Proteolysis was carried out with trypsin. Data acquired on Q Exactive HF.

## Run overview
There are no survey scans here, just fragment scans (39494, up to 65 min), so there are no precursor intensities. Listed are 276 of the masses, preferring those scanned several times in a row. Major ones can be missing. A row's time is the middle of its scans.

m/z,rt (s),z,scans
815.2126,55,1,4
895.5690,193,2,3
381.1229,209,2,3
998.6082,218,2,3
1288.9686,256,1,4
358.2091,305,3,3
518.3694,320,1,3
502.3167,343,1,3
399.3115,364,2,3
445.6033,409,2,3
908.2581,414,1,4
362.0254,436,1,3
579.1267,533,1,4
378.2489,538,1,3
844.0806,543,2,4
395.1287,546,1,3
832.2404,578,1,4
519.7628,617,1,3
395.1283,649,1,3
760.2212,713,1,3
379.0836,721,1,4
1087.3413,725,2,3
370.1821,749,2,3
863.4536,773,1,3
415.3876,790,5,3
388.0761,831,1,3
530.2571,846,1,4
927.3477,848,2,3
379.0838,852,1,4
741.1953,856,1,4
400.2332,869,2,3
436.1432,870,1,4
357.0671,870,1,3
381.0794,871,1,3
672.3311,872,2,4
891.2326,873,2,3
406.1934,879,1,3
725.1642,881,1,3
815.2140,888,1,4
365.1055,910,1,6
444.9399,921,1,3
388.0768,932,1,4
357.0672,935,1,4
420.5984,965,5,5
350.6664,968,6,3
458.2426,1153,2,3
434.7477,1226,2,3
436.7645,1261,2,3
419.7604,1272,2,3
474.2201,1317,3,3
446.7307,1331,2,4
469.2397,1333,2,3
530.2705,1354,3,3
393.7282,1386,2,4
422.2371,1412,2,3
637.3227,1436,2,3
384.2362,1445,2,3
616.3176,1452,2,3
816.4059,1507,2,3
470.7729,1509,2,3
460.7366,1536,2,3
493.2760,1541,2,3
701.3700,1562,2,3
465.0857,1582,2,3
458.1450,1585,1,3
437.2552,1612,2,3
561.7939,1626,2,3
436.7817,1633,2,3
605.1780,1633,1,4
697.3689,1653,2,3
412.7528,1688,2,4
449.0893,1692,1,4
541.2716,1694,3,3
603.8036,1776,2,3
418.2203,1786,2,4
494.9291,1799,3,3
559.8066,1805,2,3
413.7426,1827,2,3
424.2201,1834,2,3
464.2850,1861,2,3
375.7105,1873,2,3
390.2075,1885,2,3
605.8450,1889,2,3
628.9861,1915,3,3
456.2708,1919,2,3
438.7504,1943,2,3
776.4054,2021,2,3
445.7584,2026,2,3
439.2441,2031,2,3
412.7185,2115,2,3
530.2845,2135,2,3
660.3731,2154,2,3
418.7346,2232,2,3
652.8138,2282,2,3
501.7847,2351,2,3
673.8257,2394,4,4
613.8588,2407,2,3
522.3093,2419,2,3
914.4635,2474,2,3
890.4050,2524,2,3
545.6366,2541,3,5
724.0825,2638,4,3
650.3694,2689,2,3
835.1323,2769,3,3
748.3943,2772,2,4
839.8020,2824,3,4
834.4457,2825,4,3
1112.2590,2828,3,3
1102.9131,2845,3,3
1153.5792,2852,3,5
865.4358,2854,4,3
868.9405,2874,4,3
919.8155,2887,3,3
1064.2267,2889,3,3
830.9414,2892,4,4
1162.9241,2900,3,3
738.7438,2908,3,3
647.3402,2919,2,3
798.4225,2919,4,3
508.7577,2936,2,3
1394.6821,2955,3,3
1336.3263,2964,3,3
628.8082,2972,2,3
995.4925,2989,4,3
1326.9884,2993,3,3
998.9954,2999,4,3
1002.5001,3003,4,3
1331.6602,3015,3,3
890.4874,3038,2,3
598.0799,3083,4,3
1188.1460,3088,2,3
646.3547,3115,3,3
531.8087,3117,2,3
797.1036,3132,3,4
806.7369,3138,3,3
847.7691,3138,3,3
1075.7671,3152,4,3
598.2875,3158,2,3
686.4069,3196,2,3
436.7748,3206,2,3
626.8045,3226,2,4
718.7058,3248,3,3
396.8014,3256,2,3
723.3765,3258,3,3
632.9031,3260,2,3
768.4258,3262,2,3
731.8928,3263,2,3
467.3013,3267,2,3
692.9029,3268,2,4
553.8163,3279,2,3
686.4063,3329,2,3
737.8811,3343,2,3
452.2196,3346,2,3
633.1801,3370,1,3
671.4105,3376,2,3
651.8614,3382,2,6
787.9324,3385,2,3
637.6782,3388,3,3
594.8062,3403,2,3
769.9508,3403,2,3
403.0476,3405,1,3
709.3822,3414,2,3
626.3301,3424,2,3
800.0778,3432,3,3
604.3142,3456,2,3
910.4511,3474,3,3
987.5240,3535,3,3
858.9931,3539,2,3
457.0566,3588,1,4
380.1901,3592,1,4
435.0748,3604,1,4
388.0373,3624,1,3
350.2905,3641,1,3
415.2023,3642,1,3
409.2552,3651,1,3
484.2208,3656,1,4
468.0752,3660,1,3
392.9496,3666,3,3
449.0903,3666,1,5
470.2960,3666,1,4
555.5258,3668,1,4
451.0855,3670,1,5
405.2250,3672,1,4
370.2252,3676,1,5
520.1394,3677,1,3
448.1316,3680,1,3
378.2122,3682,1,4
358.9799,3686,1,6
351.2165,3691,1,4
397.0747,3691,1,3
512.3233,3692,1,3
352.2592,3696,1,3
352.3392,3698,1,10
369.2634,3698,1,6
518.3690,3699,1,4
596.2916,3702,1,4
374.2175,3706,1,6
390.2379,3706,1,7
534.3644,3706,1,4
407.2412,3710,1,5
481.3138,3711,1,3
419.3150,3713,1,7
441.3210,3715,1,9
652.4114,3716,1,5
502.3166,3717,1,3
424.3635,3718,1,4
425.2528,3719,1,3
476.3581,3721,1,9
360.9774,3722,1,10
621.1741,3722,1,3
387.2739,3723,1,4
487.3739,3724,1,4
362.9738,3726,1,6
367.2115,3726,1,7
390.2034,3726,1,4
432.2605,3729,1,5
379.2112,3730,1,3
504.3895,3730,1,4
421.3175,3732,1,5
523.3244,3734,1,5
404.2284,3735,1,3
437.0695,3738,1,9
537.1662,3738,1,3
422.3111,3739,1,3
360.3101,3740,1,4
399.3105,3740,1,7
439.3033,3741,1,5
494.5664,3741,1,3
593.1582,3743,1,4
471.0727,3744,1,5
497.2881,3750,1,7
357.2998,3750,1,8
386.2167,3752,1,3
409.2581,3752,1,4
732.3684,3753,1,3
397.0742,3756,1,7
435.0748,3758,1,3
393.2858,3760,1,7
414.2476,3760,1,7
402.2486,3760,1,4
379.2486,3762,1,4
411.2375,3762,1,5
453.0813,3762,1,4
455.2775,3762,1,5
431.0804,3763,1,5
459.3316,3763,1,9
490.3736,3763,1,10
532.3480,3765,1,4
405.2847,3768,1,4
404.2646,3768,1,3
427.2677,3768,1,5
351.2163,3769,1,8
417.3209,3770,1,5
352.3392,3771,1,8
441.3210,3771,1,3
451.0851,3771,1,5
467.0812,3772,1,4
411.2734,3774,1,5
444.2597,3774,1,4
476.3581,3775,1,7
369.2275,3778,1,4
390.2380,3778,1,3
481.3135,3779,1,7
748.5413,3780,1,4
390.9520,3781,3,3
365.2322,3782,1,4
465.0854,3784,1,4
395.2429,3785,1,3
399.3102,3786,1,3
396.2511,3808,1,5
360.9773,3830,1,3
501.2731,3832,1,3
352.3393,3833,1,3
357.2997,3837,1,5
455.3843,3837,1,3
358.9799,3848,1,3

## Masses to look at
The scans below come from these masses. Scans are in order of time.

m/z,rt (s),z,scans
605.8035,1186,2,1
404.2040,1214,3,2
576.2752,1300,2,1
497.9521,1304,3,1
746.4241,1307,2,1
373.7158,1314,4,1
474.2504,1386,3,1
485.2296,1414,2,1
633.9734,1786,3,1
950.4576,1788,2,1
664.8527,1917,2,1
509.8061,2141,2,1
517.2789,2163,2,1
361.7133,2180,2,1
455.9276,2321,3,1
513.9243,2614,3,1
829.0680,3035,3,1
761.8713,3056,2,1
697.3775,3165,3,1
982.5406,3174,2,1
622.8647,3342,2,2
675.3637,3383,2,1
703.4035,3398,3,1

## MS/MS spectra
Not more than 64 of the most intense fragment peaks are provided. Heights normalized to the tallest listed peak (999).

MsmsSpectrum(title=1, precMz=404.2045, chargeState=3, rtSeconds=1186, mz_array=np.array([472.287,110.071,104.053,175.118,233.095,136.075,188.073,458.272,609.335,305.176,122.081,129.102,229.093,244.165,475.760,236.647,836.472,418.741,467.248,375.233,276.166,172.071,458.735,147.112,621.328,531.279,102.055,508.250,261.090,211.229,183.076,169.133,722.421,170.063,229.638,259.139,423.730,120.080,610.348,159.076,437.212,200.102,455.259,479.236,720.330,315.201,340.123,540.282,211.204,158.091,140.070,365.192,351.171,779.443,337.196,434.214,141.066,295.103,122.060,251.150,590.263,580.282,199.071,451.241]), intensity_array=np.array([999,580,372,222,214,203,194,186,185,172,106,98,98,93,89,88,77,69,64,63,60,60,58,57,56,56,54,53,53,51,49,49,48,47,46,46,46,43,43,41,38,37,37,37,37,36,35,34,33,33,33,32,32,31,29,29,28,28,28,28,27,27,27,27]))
Proposed sequence: MENGGLHPVTR - 0.99
Peak assignments:
- 102.06: Imm-E
- 104.05: Imm-M
- 110.07: Imm-H
- 158.09: y1-NH3+
- 172.07: NG internal
- 175.12: y1+
- 229.09: NGG internal
- 233.10: a2+
- 236.65: y4++
- 251.15: LH internal
- 259.14: y2-NH3+
- 261.09: b2+
- 276.17: y2+
- 305.18: y5++
- 365.19: GGLH internal
- 375.23: y3+
- 418.74: y8++
- 455.26: y4-NH3+
- 467.25: y9-NH3++
- 472.29: y4+
- 475.76: y9++
- 531.28: y10-H2O++
- 540.28: y10++
- 722.42: y6+
- 779.44: y7+
- 836.47: y8+

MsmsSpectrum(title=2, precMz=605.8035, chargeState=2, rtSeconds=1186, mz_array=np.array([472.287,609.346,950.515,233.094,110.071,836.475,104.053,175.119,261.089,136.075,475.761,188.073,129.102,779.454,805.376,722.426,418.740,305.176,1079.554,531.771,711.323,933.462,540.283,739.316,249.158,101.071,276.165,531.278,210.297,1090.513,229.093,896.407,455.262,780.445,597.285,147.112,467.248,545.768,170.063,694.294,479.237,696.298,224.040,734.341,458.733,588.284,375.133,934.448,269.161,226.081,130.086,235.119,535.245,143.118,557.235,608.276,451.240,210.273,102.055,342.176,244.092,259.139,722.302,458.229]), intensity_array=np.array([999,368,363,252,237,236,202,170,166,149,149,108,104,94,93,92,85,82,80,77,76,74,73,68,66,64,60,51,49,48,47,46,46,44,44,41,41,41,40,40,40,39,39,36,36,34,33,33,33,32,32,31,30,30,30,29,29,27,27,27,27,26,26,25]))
The same neutral mass as scan 1, at another charge and at about the same time. Recurring here: that scan's y4+, y5++, y6+, y7+, y8+, y8++, y9++ and y10++.
Proposed sequence: MENGGLHPVTR - 0.99
Peak assignments:
- 102.06: Imm-E
- 104.05: Imm-M
- 110.07: Imm-H
- 175.12: y1+
- 226.08: EN-H2O internal
- 229.09: NGG internal
- 233.09: a2+
- 235.12: HP internal
- 244.09: EN internal
- 259.14: y2-NH3+
- 261.09: b2+
- 276.17: y2+
- 305.18: y5++
- 342.18: NGGL internal
- 375.13: b3+
- 418.74: y8++
- 455.26: y4-NH3+
- 467.25: y9-NH3++
- 472.29: y4+
- 475.76: y9++
- 531.28: y10-H2O++
- 531.77: y10-NH3++
- 540.28: y10++
- 597.29: precursor-NH3++
- 609.35: y5+
- 711.32: a7+
- 722.43: y6+
- 739.32: b7+
- 779.45: y7+
- 836.48: y8+
- 950.52: y9+
- 1079.55: y10+

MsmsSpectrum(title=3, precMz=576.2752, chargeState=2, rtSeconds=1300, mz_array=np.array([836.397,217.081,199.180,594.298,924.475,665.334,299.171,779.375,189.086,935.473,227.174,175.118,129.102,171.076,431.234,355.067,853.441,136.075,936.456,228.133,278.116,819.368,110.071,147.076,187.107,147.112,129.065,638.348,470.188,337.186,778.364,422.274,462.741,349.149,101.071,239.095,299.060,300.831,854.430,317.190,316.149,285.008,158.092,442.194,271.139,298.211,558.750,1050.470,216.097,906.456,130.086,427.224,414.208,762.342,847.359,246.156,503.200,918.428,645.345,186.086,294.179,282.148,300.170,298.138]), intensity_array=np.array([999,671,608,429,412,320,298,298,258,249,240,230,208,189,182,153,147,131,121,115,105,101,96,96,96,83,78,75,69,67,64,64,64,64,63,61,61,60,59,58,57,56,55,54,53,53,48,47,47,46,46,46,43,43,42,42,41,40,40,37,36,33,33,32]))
Proposed sequence: TDVGNAYNAAR - 0.99
Peak assignments:
- 136.08: Imm-Y
- 158.09: y1-NH3+
- 175.12: y1+
- 186.09: NA internal
- 189.09: a2+
- 217.08: b2+
- 246.16: y2+
- 271.14: VGN internal
- 298.14: b3-H2O+
- 316.15: b3+
- 317.19: y3+
- 349.15: NAY internal
- 414.21: y4-NH3+
- 431.23: y4+
- 470.19: b5-NH3+
- 594.30: y5+
- 665.33: y6+
- 779.38: y7+
- 819.37: y8-NH3+
- 836.40: y8+
- 935.47: y9+
Another precursor seems to contribute: LIASQTDKFK (2+, m/z 575.83): y1+ 147.11, b2+ 227.17, y2+ 294.18, b3+ 298.21, y3+ 422.27, y5+ 638.35, y7+ 853.44, y8+ 924.48

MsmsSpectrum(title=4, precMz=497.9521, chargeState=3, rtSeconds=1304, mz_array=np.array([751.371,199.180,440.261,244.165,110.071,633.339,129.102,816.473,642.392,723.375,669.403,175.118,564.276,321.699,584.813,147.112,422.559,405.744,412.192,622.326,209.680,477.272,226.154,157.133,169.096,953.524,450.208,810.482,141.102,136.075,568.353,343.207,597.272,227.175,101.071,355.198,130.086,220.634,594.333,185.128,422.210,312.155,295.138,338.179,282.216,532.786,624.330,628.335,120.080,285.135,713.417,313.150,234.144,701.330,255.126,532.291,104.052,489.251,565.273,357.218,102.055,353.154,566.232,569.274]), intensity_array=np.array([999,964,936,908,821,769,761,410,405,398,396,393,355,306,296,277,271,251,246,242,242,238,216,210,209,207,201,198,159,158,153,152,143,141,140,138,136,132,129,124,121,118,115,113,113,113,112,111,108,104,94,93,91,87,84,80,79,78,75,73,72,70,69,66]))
Proposed sequence: LIPSQHFTKPPAR - 0.99
Peak assignments:
- 101.07: Imm-Q
- 110.07: Imm-H
- 120.08: Imm-F
- 175.12: y1+
- 199.18: a2+
- 220.63: y4++
- 227.18: b2+
- 295.14: PSQ-H2O internal
- 313.15: PSQ internal
- 343.21: y3+
- 353.15: SQH internal
- 422.56: y11+++
- 440.26: y4+
- 450.21: PSQH internal
- 477.27: y8++
- 532.29: y9-H2O++
- 532.79: y9-NH3++
- 568.35: y5+
- 584.81: y10++
- 597.27: PSQHF internal
- 624.33: y11-H2O++
- 633.34: y11++
- 669.40: y6+
- 816.47: y7+
- 953.52: y8+

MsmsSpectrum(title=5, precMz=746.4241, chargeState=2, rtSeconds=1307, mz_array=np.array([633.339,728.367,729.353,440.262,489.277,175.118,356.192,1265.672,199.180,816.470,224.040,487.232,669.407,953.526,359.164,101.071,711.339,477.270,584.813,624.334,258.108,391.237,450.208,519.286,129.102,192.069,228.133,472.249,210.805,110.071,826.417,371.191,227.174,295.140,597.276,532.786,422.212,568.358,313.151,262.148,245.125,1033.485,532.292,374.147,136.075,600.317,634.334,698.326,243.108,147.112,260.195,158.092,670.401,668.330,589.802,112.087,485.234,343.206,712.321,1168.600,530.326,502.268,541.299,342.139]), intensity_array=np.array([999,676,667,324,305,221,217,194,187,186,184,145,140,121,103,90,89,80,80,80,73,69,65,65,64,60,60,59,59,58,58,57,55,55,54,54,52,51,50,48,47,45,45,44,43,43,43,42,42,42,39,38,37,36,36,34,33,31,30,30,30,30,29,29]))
Same neutral mass as scan 4, at another charge and at about the same time. Shared peaks include that scan's y4+, y5+, y6+, y7+, y8+, y8++, y10++ and y11++.
Proposed sequence: LIPSQHFTKPPAR - 0.99
Peak assignments:
- 101.07: Imm-Q
- 110.07: Imm-H
- 112.09: Imm-R-NH3
- 158.09: y1-NH3+
- 175.12: y1+
- 199.18: a2+
- 227.17: b2+
- 295.14: PSQ-H2O internal
- 313.15: PSQ internal
- 343.21: y3+
- 440.26: y4+
- 450.21: PSQH internal
- 477.27: y8++
- 532.29: y9-H2O++
- 532.79: y9-NH3++
- 541.30: y9++
- 568.36: y5+
- 584.81: y10++
- 597.28: PSQHF internal
- 624.33: y11-H2O++
- 633.34: y11++
- 669.41: y6+
- 698.33: PSQHFT internal
- 816.47: y7+
- 953.53: y8+
- 1168.60: y10+
- 1265.67: y11+

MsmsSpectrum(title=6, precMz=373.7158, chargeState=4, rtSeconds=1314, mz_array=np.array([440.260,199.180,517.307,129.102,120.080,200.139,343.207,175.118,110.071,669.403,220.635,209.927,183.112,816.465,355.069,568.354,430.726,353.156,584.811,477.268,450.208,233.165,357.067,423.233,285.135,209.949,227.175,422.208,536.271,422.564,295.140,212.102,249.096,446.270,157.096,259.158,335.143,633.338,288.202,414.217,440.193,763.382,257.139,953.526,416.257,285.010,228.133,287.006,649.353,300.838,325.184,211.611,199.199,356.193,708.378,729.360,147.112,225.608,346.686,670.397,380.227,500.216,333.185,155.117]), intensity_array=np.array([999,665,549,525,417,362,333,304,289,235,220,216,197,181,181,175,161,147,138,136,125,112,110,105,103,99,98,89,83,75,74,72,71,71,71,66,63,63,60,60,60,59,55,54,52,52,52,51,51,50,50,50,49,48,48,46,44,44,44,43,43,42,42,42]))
The same neutral mass as scan 4, in a different charge state and at about the same time. The peaks in common include that scan's y5+, y6+, y7+, y8+, y8++, y10++, y11++ and y11+++.
Proposed sequence: LIPSQHFTKPPAR - 0.99
Peak assignments:
- 110.07: Imm-H
- 120.08: Imm-F
- 175.12: y1+
- 199.18: a2+
- 220.64: y4++
- 227.18: b2+
- 257.14: HF-CO internal
- 285.14: HF internal
- 335.14: SQH-H2O internal
- 343.21: y3+
- 353.16: SQH internal
- 422.56: y11+++
- 423.23: y4-NH3+
- 440.26: y4+
- 450.21: PSQH internal
- 477.27: y8++
- 568.35: y5+
- 584.81: y10++
- 633.34: y11++
- 669.40: y6+
- 816.47: y7+
- 953.53: y8+

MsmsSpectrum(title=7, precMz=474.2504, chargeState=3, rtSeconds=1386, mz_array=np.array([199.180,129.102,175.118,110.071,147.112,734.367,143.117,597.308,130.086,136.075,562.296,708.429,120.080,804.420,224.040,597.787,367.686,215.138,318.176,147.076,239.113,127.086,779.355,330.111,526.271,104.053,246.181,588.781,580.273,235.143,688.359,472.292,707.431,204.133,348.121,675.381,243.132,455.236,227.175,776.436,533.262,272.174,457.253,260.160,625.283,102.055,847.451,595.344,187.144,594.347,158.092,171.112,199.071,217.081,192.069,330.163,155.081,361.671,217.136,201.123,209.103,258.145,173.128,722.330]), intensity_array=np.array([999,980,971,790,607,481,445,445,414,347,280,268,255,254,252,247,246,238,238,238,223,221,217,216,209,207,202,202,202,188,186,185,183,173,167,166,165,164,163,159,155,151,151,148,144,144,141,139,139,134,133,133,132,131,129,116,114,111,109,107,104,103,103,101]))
Proposed sequence: IIESMIHAAHNGK - 0.99
Peak assignments:
- 102.06: Imm-E
- 104.05: Imm-M
- 110.07: Imm-H
- 129.10: y1-H2O+
- 130.09: y1-NH3+
- 147.11: y1+
- 199.18: a2+
- 204.13: y2+
- 227.18: b2+
- 318.18: y3+
- 330.11: ESM-H2O internal
- 330.16: IES internal
- 348.12: ESM internal
- 367.69: y7++
- 455.24: y4+
- 526.27: y5+
- 533.26: y10++
- 588.78: y11-H2O++
- 597.31: y6+
- 597.79: y11++
- 734.37: y7+
- 847.45: y8+

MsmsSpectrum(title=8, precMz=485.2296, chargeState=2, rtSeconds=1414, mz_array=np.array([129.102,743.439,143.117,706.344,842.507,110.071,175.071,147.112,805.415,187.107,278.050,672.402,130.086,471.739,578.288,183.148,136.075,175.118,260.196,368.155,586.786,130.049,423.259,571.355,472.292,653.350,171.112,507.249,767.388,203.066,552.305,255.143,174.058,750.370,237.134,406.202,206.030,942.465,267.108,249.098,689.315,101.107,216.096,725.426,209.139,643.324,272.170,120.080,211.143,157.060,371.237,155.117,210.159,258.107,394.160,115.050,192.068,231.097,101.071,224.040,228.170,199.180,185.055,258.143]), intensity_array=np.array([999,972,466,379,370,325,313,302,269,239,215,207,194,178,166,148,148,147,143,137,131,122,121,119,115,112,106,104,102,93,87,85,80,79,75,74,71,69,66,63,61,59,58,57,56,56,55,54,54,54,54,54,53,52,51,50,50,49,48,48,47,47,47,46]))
Proposed sequence: DSNTEYLK - 0.99
Peak assignments:
- 101.11: Imm-K
- 129.10: y1-H2O+
- 130.09: y1-NH3+
- 136.08: Imm-Y
- 147.11: y1+
- 175.07: a2+
- 185.06: b2-H2O+
- 203.07: b2+
- 260.20: y2+
- 423.26: y3+
- 552.31: y4+
- 653.35: y5+
- 750.37: y6-NH3+
- 767.39: y6+
Another precursor seems to contribute: GLITEHVQATGSSR (3+, m/z 485.92): b2+ 171.11, y1+ 175.12, y4+ 406.20, y5+ 507.25, y6+ 578.29, y7+ 706.34, y8+ 805.42

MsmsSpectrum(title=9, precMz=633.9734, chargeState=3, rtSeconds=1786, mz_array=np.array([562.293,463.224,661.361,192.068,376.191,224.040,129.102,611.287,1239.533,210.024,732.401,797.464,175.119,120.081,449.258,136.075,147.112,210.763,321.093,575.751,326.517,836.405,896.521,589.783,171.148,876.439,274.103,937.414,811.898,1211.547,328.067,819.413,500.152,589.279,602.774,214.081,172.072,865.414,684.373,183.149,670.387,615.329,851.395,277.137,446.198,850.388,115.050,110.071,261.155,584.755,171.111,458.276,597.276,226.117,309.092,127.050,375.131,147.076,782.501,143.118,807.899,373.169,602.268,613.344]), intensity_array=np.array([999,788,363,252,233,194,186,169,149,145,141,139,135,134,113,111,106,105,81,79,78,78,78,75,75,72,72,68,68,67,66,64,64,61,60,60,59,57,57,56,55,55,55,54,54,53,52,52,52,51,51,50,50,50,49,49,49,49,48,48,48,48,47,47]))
Proposed sequence: GGGGGGFRGFSSGSAVVSGGSR - 0.99
Peak assignments:
- 115.05: b2+
- 120.08: Imm-F
- 143.12: AV-CO internal
- 171.11: AV internal
- 172.07: b3+
- 175.12: y1+
- 376.19: y4+
- 446.20: y5-NH3+
- 463.22: y5+
- 562.29: y6+
- 575.75: b14-H2O++
- 584.76: b14++
- 661.36: y7+
- 732.40: y8+
- 807.90: y17++
- 836.41: y18++
- 850.39: b10+
- 851.40: b10+ iso1
- 876.44: y10+
- 937.41: b11+
- 1211.55: a15+
- 1239.53: b15+
Another precursor seems to contribute: SADVVLANPQVR (2+, m/z 634.85): b3+ 274.10, b4+ 373.17, y6+ 684.37, y7+ 797.46, y8+ 896.52

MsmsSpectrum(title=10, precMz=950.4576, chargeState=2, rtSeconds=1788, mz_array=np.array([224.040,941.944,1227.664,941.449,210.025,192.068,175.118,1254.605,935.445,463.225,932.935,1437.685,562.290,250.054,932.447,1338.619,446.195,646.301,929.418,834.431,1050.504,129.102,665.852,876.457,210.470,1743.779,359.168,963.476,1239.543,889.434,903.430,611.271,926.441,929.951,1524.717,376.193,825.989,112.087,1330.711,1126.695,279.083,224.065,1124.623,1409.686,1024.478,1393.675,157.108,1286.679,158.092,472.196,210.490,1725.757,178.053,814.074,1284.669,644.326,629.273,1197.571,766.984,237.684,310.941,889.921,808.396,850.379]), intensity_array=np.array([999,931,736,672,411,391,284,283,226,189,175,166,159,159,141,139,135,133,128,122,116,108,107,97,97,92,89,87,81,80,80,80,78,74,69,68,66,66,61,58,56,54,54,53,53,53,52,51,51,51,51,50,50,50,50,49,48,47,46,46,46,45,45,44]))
Same neutral mass as scan 9, in a different charge state and at about the same time. Shared peaks include scan 9's b10+, b15+, y1+, y4+, y5+, y6+ and y10+.
Proposed sequence: GGGGGGFRGFSSGSAVVSGGSR - 0.90
Peak assignments:
- 112.09: Imm-R-NH3
- 157.11: y1-H2O+
- 158.09: y1-NH3+
- 175.12: y1+
- 359.17: y4-NH3+
- 376.19: y4+
- 446.20: y5-NH3+
- 463.23: y5+
- 472.20: b7-H2O+
- 562.29: y6+
- 611.27: b15-H2O++
- 629.27: b8-NH3+
- 644.33: y7-NH3+
- 646.30: b8+
- 850.38: b10+
- 876.46: y10+
- 941.45: precursor-H2O++
- 941.94: precursor-NH3++
- 963.48: y11+
- 1024.48: b12+
- 1050.50: y12+
- 1197.57: y13+
- 1239.54: b15+
- 1254.61: y14+
- 1338.62: b16+
- 1393.68: y15-NH3+
- 1409.69: a17+
- 1437.69: b17+
- 1524.72: b18+

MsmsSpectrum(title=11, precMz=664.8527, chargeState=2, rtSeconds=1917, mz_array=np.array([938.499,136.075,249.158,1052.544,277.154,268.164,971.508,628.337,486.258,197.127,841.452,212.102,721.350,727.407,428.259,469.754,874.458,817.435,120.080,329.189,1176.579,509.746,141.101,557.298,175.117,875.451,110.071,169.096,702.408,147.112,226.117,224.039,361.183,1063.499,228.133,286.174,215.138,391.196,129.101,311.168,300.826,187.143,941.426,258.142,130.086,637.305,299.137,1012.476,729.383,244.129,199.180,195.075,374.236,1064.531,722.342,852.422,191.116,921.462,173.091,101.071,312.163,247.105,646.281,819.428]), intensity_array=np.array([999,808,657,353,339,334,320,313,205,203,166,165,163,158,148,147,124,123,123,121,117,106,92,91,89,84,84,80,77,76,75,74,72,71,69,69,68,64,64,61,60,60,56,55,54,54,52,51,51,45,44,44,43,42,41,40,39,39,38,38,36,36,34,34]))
Proposed sequence: YLNPNVAEVGPR - 0.99
Peak assignments:
- 136.08: Imm-Y
- 175.12: y1+
- 212.10: NP internal
- 228.13: LN internal
- 249.16: a2+
- 277.15: b2+
- 311.17: PNV internal
- 312.16: y3-NH3+
- 329.19: y3+
- 391.20: b3+
- 428.26: y4+
- 469.75: y9++
- 557.30: y5+
- 628.34: y6+
- 727.41: y7+
- 841.45: y8+
- 921.46: y9-NH3+
- 938.50: y9+
- 1052.54: y10+

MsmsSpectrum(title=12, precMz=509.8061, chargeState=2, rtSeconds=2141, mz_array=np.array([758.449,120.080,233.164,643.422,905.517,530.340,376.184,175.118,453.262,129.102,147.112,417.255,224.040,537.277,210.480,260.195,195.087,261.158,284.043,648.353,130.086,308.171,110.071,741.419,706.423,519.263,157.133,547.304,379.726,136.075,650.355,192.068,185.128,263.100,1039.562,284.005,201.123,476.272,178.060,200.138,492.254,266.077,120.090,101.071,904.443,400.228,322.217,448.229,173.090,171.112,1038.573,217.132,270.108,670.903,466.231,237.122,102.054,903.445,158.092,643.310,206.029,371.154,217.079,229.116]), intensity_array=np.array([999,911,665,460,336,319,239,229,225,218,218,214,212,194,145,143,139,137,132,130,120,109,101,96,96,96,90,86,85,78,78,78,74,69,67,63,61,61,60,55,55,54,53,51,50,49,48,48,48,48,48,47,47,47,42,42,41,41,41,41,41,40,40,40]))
Proposed sequence: LFDIRNLK - 0.98
Peak assignments:
- 120.08: Imm-F
- 129.10: y1-H2O+
- 130.09: y1-NH3+
- 147.11: y1+
- 201.12: DI-CO internal
- 229.12: DI internal
- 233.16: a2+
- 260.20: y2+
- 261.16: b2+
- 263.10: FD internal
- 322.22: y5++
- 376.18: b3+
- 379.73: y6++
- 453.26: y7++
- 530.34: y4+
- 643.42: y5+
- 741.42: y6-NH3+
- 758.45: y6+
- 905.52: y7+

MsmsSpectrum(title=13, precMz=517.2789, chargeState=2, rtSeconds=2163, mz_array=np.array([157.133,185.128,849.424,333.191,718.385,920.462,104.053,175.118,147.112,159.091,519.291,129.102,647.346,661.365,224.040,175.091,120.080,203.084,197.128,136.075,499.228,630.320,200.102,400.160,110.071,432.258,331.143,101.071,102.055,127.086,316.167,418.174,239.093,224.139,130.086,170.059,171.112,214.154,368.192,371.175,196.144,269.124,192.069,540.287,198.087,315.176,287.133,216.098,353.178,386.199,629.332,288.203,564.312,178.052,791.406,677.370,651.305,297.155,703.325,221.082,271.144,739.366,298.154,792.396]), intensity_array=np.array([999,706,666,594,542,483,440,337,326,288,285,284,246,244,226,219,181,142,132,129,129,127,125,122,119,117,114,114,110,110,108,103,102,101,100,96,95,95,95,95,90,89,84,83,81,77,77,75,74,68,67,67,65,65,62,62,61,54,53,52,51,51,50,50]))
Proposed sequence: LAMAQSVWK - 0.99
Peak assignments:
- 101.07: Imm-Q
- 104.05: Imm-M
- 129.10: y1-H2O+
- 130.09: y1-NH3+
- 147.11: y1+
- 157.13: a2+
- 159.09: Imm-W
- 175.09: AM-CO internal
- 185.13: b2+
- 198.09: QS-H2O internal
- 200.10: AQ internal
- 203.08: AM internal
- 216.10: QS internal
- 269.12: AQS-H2O internal
- 287.13: AQS internal
- 298.15: b3-H2O+
- 315.18: y5-H2O++
- 316.17: b3+
- 331.14: MAQ internal
- 333.19: y2+
- 386.20: AQSV internal
- 418.17: MAQS internal
- 432.26: y3+
- 519.29: y4+
- 629.33: y5-H2O+
- 630.32: y5-NH3+
- 647.35: y5+
- 718.39: y6+
- 849.42: y7+
- 920.46: y8+

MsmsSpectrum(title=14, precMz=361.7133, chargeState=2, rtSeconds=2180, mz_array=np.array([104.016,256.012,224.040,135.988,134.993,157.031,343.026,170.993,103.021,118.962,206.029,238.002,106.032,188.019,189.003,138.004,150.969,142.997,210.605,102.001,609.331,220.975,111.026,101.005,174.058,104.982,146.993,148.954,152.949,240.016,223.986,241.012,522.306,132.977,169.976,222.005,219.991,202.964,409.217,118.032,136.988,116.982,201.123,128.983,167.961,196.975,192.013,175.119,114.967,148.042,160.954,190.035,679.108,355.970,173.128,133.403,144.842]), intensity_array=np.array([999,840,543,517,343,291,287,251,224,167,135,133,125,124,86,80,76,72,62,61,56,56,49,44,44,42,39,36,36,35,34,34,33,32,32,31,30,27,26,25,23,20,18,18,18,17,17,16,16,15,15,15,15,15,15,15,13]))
Proposed sequence: no confident match

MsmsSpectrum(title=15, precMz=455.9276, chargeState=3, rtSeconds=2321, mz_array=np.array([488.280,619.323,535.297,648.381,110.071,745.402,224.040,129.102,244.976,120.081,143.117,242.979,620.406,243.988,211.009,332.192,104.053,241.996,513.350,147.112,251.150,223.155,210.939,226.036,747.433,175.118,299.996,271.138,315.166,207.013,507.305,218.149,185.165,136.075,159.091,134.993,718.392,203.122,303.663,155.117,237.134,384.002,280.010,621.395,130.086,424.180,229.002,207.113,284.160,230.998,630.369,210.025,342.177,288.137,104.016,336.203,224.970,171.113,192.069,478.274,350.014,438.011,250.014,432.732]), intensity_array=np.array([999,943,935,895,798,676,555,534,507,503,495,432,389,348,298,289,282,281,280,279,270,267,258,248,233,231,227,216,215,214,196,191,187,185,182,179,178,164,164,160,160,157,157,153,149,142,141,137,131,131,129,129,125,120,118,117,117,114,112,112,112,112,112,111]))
Proposed sequence: HIGLGGLVMGVNAK - 0.99
Peak assignments:
- 104.05: Imm-M
- 110.07: Imm-H
- 129.10: y1-H2O+
- 130.09: y1-NH3+
- 147.11: y1+
- 218.15: y2+
- 223.16: a2+
- 251.15: b2+
- 271.14: GVN internal
- 288.14: VMG internal
- 315.17: y3-NH3+
- 332.19: y3+
- 342.18: GVNA internal
- 478.27: b5+
- 488.28: y5+
- 507.31: a6+
- 535.30: b6+
- 619.32: y6+
- 630.37: b7-H2O+
- 648.38: b7+
- 718.39: y7+

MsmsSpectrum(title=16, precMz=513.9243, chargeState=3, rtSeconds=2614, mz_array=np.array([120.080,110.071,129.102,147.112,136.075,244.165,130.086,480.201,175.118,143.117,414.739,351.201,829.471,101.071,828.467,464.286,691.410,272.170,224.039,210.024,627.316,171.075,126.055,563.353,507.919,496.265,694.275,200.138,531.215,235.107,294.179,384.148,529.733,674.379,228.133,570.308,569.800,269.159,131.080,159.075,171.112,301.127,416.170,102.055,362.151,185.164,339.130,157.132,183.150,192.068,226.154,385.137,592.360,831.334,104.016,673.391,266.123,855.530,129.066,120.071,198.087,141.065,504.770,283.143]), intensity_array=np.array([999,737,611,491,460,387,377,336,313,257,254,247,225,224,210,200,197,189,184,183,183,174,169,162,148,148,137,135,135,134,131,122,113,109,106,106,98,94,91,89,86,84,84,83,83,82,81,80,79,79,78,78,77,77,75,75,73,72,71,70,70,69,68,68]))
Proposed sequence: QSADFYHQVLGFK - 0.99
Peak assignments:
- 101.07: a1+
- 110.07: Imm-H
- 120.08: Imm-F
- 129.10: y1-H2O+
- 130.09: y1-NH3+
- 131.08: SA-CO internal
- 136.08: Imm-Y
- 141.07: SA-H2O internal
- 143.12: LG-CO internal
- 147.11: y1+
- 159.08: SA internal
- 171.11: LG internal
- 198.09: b2-H2O+
- 200.14: QV-CO internal
- 228.13: QV internal
- 266.12: HQ internal
- 294.18: y2+
- 301.13: YH internal
- 351.20: y3+
- 384.15: b4-H2O+
- 385.14: b4-NH3+
- 414.74: y7++
- 416.17: b7-H2O++
- 464.29: y4+
- 480.20: b8-H2O++
- 496.27: y8++
- 507.92: precursor-H2O+++
- 529.73: b9-H2O++
- 531.22: b5-H2O+
- 563.35: y5+
- 569.80: y9++
- 627.32: y10++
- 674.38: y6-NH3+
- 691.41: y6+
- 694.28: b6-H2O+
- 828.47: y7+
- 829.47: y7+ iso1
- 831.33: b7-H2O+

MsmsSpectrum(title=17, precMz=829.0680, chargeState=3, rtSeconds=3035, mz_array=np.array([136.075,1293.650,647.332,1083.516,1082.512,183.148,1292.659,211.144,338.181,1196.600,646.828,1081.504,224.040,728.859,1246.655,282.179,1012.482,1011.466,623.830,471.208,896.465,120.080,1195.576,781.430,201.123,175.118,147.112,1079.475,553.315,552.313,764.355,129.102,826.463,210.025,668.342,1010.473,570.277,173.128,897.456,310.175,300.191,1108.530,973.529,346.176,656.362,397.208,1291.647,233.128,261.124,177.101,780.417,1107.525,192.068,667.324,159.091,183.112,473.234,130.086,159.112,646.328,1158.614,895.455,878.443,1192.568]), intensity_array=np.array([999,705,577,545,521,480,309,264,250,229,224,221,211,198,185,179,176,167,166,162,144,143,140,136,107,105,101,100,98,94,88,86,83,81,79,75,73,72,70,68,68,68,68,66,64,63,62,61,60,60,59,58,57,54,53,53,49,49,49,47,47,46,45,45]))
Proposed sequence: EFAPHEDPGVISVTEIYQYYK - 0.90
Peak assignments:
- 120.08: Imm-F
- 129.10: y1-H2O+
- 130.09: y1-NH3+
- 136.08: Imm-Y
- 147.11: y1+
- 282.18: VIS-H2O internal
- 300.19: VIS internal
- 310.18: y2+
- 473.23: y3+
- 647.33: y10++
- 764.36: y5+
- 1012.48: y17-NH3++
- 1079.48: b10+
- 1107.53: y8+
- 1108.53: y8+ iso1
- 1192.57: b11+
- 1293.65: y10+
Another precursor seems to contribute: LSYPIADDLDIYTR (2+, m/z 827.92): y1+ 175.12, b2+ 201.12, y4+ 552.31, y6+ 780.42, y7+ 895.46, y8+ 1010.47, y11+ 1291.65

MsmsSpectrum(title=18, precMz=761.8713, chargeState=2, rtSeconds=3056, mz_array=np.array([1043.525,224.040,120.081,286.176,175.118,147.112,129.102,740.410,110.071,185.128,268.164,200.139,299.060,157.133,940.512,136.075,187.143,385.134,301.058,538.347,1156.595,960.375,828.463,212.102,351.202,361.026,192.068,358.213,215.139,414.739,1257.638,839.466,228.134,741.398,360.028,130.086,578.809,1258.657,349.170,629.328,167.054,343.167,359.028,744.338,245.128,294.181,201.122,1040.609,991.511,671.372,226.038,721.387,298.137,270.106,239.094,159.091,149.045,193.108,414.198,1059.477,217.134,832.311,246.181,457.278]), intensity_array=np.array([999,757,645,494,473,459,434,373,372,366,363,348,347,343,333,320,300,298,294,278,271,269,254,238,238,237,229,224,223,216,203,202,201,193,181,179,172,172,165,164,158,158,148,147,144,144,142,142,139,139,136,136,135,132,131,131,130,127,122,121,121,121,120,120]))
Relative to scan 16, the neutral mass is about 17.02 Da lighter. Recurring here: scan 16's y1+, y2+, y3+, y7+ and y7++.
Proposed sequence: (-17.03)-QSADFYHQVLGFK - 0.99
Peak assignments:
- 110.07: Imm-H
- 120.08: Imm-F
- 129.10: y1-H2O+
- 130.09: y1-NH3+
- 136.08: Imm-Y
- 147.11: y1+
- 270.11: b3+
- 294.18: y2+
- 351.20: y3+
- 385.13: b4+
- 414.74: y7++
- 828.46: y7+
- 832.31: b7+
- 960.38: b8+

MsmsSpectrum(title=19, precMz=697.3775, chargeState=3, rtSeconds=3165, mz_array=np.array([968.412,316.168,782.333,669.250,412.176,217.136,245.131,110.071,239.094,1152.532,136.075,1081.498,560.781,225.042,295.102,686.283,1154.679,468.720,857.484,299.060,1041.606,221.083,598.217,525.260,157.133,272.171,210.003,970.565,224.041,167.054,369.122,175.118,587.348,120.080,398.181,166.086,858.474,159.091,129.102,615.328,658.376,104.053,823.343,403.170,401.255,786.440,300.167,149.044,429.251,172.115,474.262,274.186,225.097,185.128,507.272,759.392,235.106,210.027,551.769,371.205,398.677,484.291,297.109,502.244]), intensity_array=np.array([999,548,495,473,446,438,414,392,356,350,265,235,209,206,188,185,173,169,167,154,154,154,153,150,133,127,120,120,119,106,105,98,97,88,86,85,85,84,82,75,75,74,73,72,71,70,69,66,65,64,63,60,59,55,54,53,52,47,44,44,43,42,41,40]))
Proposed sequence: HSFNEAHILAIAQAIAEVR - 0.99
Peak assignments:
- 110.07: Imm-H
- 120.08: Imm-F
- 175.12: y1+
- 225.10: b2+
- 274.19: y2+
- 403.17: b7-H2O++
- 412.18: b7++
- 429.25: y8++
- 468.72: b8++
- 474.26: y4+
- 525.26: b9++
- 551.77: b10-H2O++
- 560.78: b10++
- 587.35: y5+
- 598.22: b5-NH3+
- 658.38: y6+
- 669.25: b6-NH3+
- 686.28: b6+
- 786.44: y7+
- 823.34: b7+
- 857.48: y8+
- 970.57: y9+
- 1041.61: y10+
- 1154.68: y11+

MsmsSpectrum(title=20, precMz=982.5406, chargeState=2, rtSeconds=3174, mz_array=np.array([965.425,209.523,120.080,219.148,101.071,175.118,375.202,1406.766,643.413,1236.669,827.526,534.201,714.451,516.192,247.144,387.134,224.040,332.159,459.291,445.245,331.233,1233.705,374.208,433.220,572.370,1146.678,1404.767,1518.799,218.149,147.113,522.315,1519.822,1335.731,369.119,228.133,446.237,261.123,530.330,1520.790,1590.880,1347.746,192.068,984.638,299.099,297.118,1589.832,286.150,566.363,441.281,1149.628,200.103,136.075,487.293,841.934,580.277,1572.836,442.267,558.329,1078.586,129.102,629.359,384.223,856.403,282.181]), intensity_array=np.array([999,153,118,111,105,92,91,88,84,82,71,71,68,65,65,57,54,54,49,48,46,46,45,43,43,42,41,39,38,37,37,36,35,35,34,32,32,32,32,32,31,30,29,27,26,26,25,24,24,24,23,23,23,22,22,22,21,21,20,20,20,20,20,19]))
Proposed sequence: FVQANGNSYGVLAALQLAK - 0.90
Peak assignments:
- 101.07: Imm-Q
- 120.08: Imm-F
- 129.10: y1-H2O+
- 136.08: Imm-Y
- 147.11: y1+
- 218.15: y2+
- 219.15: a2+
- 247.14: b2+
- 331.23: y3+
- 375.20: b3+
- 384.22: AALQ internal
- 441.28: y4-H2O+
- 442.27: y4-NH3+
- 446.24: b4+
- 459.29: y4+
- 572.37: y5+
- 643.41: y6+
- 714.45: y7+
- 827.53: y8+
- 1146.68: y11+
- 1233.71: y12+
- 1347.75: y13+
- 1404.77: y14+
- 1518.80: y15+
- 1572.84: y16-NH3+
- 1589.83: y16+

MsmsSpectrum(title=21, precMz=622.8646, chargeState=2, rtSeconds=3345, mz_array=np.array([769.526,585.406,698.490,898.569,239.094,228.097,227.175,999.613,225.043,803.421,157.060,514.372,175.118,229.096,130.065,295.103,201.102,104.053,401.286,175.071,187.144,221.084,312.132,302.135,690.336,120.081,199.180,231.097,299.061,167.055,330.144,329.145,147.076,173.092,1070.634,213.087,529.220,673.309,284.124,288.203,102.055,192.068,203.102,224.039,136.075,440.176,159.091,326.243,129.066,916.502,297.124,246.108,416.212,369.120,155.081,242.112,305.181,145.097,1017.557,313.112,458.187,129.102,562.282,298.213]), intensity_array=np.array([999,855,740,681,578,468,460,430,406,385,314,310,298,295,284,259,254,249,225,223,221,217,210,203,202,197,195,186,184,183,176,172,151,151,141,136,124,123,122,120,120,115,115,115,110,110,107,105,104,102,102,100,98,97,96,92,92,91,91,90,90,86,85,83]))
Proposed sequence: SSATEAIALLLR - 0.99
Peak assignments:
- 102.06: Imm-E
- 145.10: AT-CO internal
- 147.08: a2+
- 155.08: AT-H2O internal
- 157.06: b2-H2O+
- 173.09: AT internal
- 175.07: b2+
- 175.12: y1+
- 199.18: LL-CO internal
- 203.10: TE-CO internal
- 213.09: TE-H2O internal
- 227.18: LL internal
- 228.10: b3-H2O+
- 231.10: TE internal
- 246.11: b3+
- 284.12: ATE-H2O internal
- 288.20: y2+
- 298.21: IAL internal
- 302.14: ATE internal
- 329.15: b4-H2O+
- 401.29: y3+
- 458.19: b5-H2O+
- 514.37: y4+
- 529.22: b6-H2O+
- 585.41: y5+
- 698.49: y6+
- 769.53: y7+
- 898.57: y8+
- 999.61: y9+

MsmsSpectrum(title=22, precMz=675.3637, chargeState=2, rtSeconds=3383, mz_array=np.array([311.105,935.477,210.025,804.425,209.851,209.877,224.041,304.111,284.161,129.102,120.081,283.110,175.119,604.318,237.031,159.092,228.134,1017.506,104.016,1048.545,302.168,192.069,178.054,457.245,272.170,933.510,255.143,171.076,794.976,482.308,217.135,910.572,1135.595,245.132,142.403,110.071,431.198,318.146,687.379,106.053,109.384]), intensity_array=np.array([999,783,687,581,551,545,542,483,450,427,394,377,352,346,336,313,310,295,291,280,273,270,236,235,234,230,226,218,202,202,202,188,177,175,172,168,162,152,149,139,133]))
Proposed sequence: STLLMSIFGQPR - 0.99
Peak assignments:
- 120.08: Imm-F
- 171.08: b2-H2O+
- 175.12: y1+
- 255.14: y2-NH3+
- 272.17: y2+
- 284.16: b3-H2O+
- 302.17: b3+
- 457.25: y4+
- 604.32: y5+
- 804.43: y7+
- 935.48: y8+
- 1048.55: y9+

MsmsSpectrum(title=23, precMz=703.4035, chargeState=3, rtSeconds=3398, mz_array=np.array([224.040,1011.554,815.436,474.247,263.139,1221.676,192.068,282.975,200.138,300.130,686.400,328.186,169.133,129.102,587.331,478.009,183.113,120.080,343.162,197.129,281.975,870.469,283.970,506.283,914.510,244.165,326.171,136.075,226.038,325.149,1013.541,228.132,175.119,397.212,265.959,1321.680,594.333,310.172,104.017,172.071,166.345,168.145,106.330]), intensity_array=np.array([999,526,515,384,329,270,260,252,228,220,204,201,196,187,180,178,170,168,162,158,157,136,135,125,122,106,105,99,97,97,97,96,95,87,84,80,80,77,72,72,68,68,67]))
Proposed sequence: QVDVLGKFPLPVEVIPMAR - 0.99
Peak assignments:
- 120.08: Imm-F
- 175.12: y1+
- 200.14: a2+
- 228.13: b2+
- 325.15: b3-H2O+
- 326.17: PVE internal
- 328.19: DVL internal
- 343.16: b3+
- 474.25: y4+
- 506.28: y9++
- 587.33: y5+
- 594.33: b6-H2O+
- 686.40: y6+
- 815.44: y7+
- 870.47: b8-NH3+
- 914.51: y8+
- 1011.55: y9+

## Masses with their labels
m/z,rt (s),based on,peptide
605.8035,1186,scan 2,MENGGLHPVTR
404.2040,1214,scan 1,MENGGLHPVTR
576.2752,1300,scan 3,TDVGNAYNAAR
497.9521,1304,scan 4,LIPSQHFTKPPAR
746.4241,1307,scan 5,LIPSQHFTKPPAR
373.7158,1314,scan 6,LIPSQHFTKPPAR
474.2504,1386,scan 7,IIESMIHAAHNGK
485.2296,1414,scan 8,DSNTEYLK
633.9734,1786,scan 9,GGGGGGFRGFSSGSAVVSGGSR
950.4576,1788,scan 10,GGGGGGFRGFSSGSAVVSGGSR
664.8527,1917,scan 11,YLNPNVAEVGPR
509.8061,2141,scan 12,LFDIRNLK
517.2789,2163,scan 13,LAMAQSVWK
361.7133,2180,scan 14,unknown
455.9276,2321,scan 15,HIGLGGLVMGVNAK
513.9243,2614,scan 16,QSADFYHQVLGFK
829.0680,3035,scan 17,EFAPHEDPGVISVTEIYQYYK
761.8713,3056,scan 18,(-17.03)-QSADFYHQVLGFK
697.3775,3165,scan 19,HSFNEAHILAIAQAIAEVR
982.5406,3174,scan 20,FVQANGNSYGVLAALQLAK
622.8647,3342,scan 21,SSATEAIALLLR
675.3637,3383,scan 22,STLLMSIFGQPR
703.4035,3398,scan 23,QVDVLGKFPLPVEVIPMAR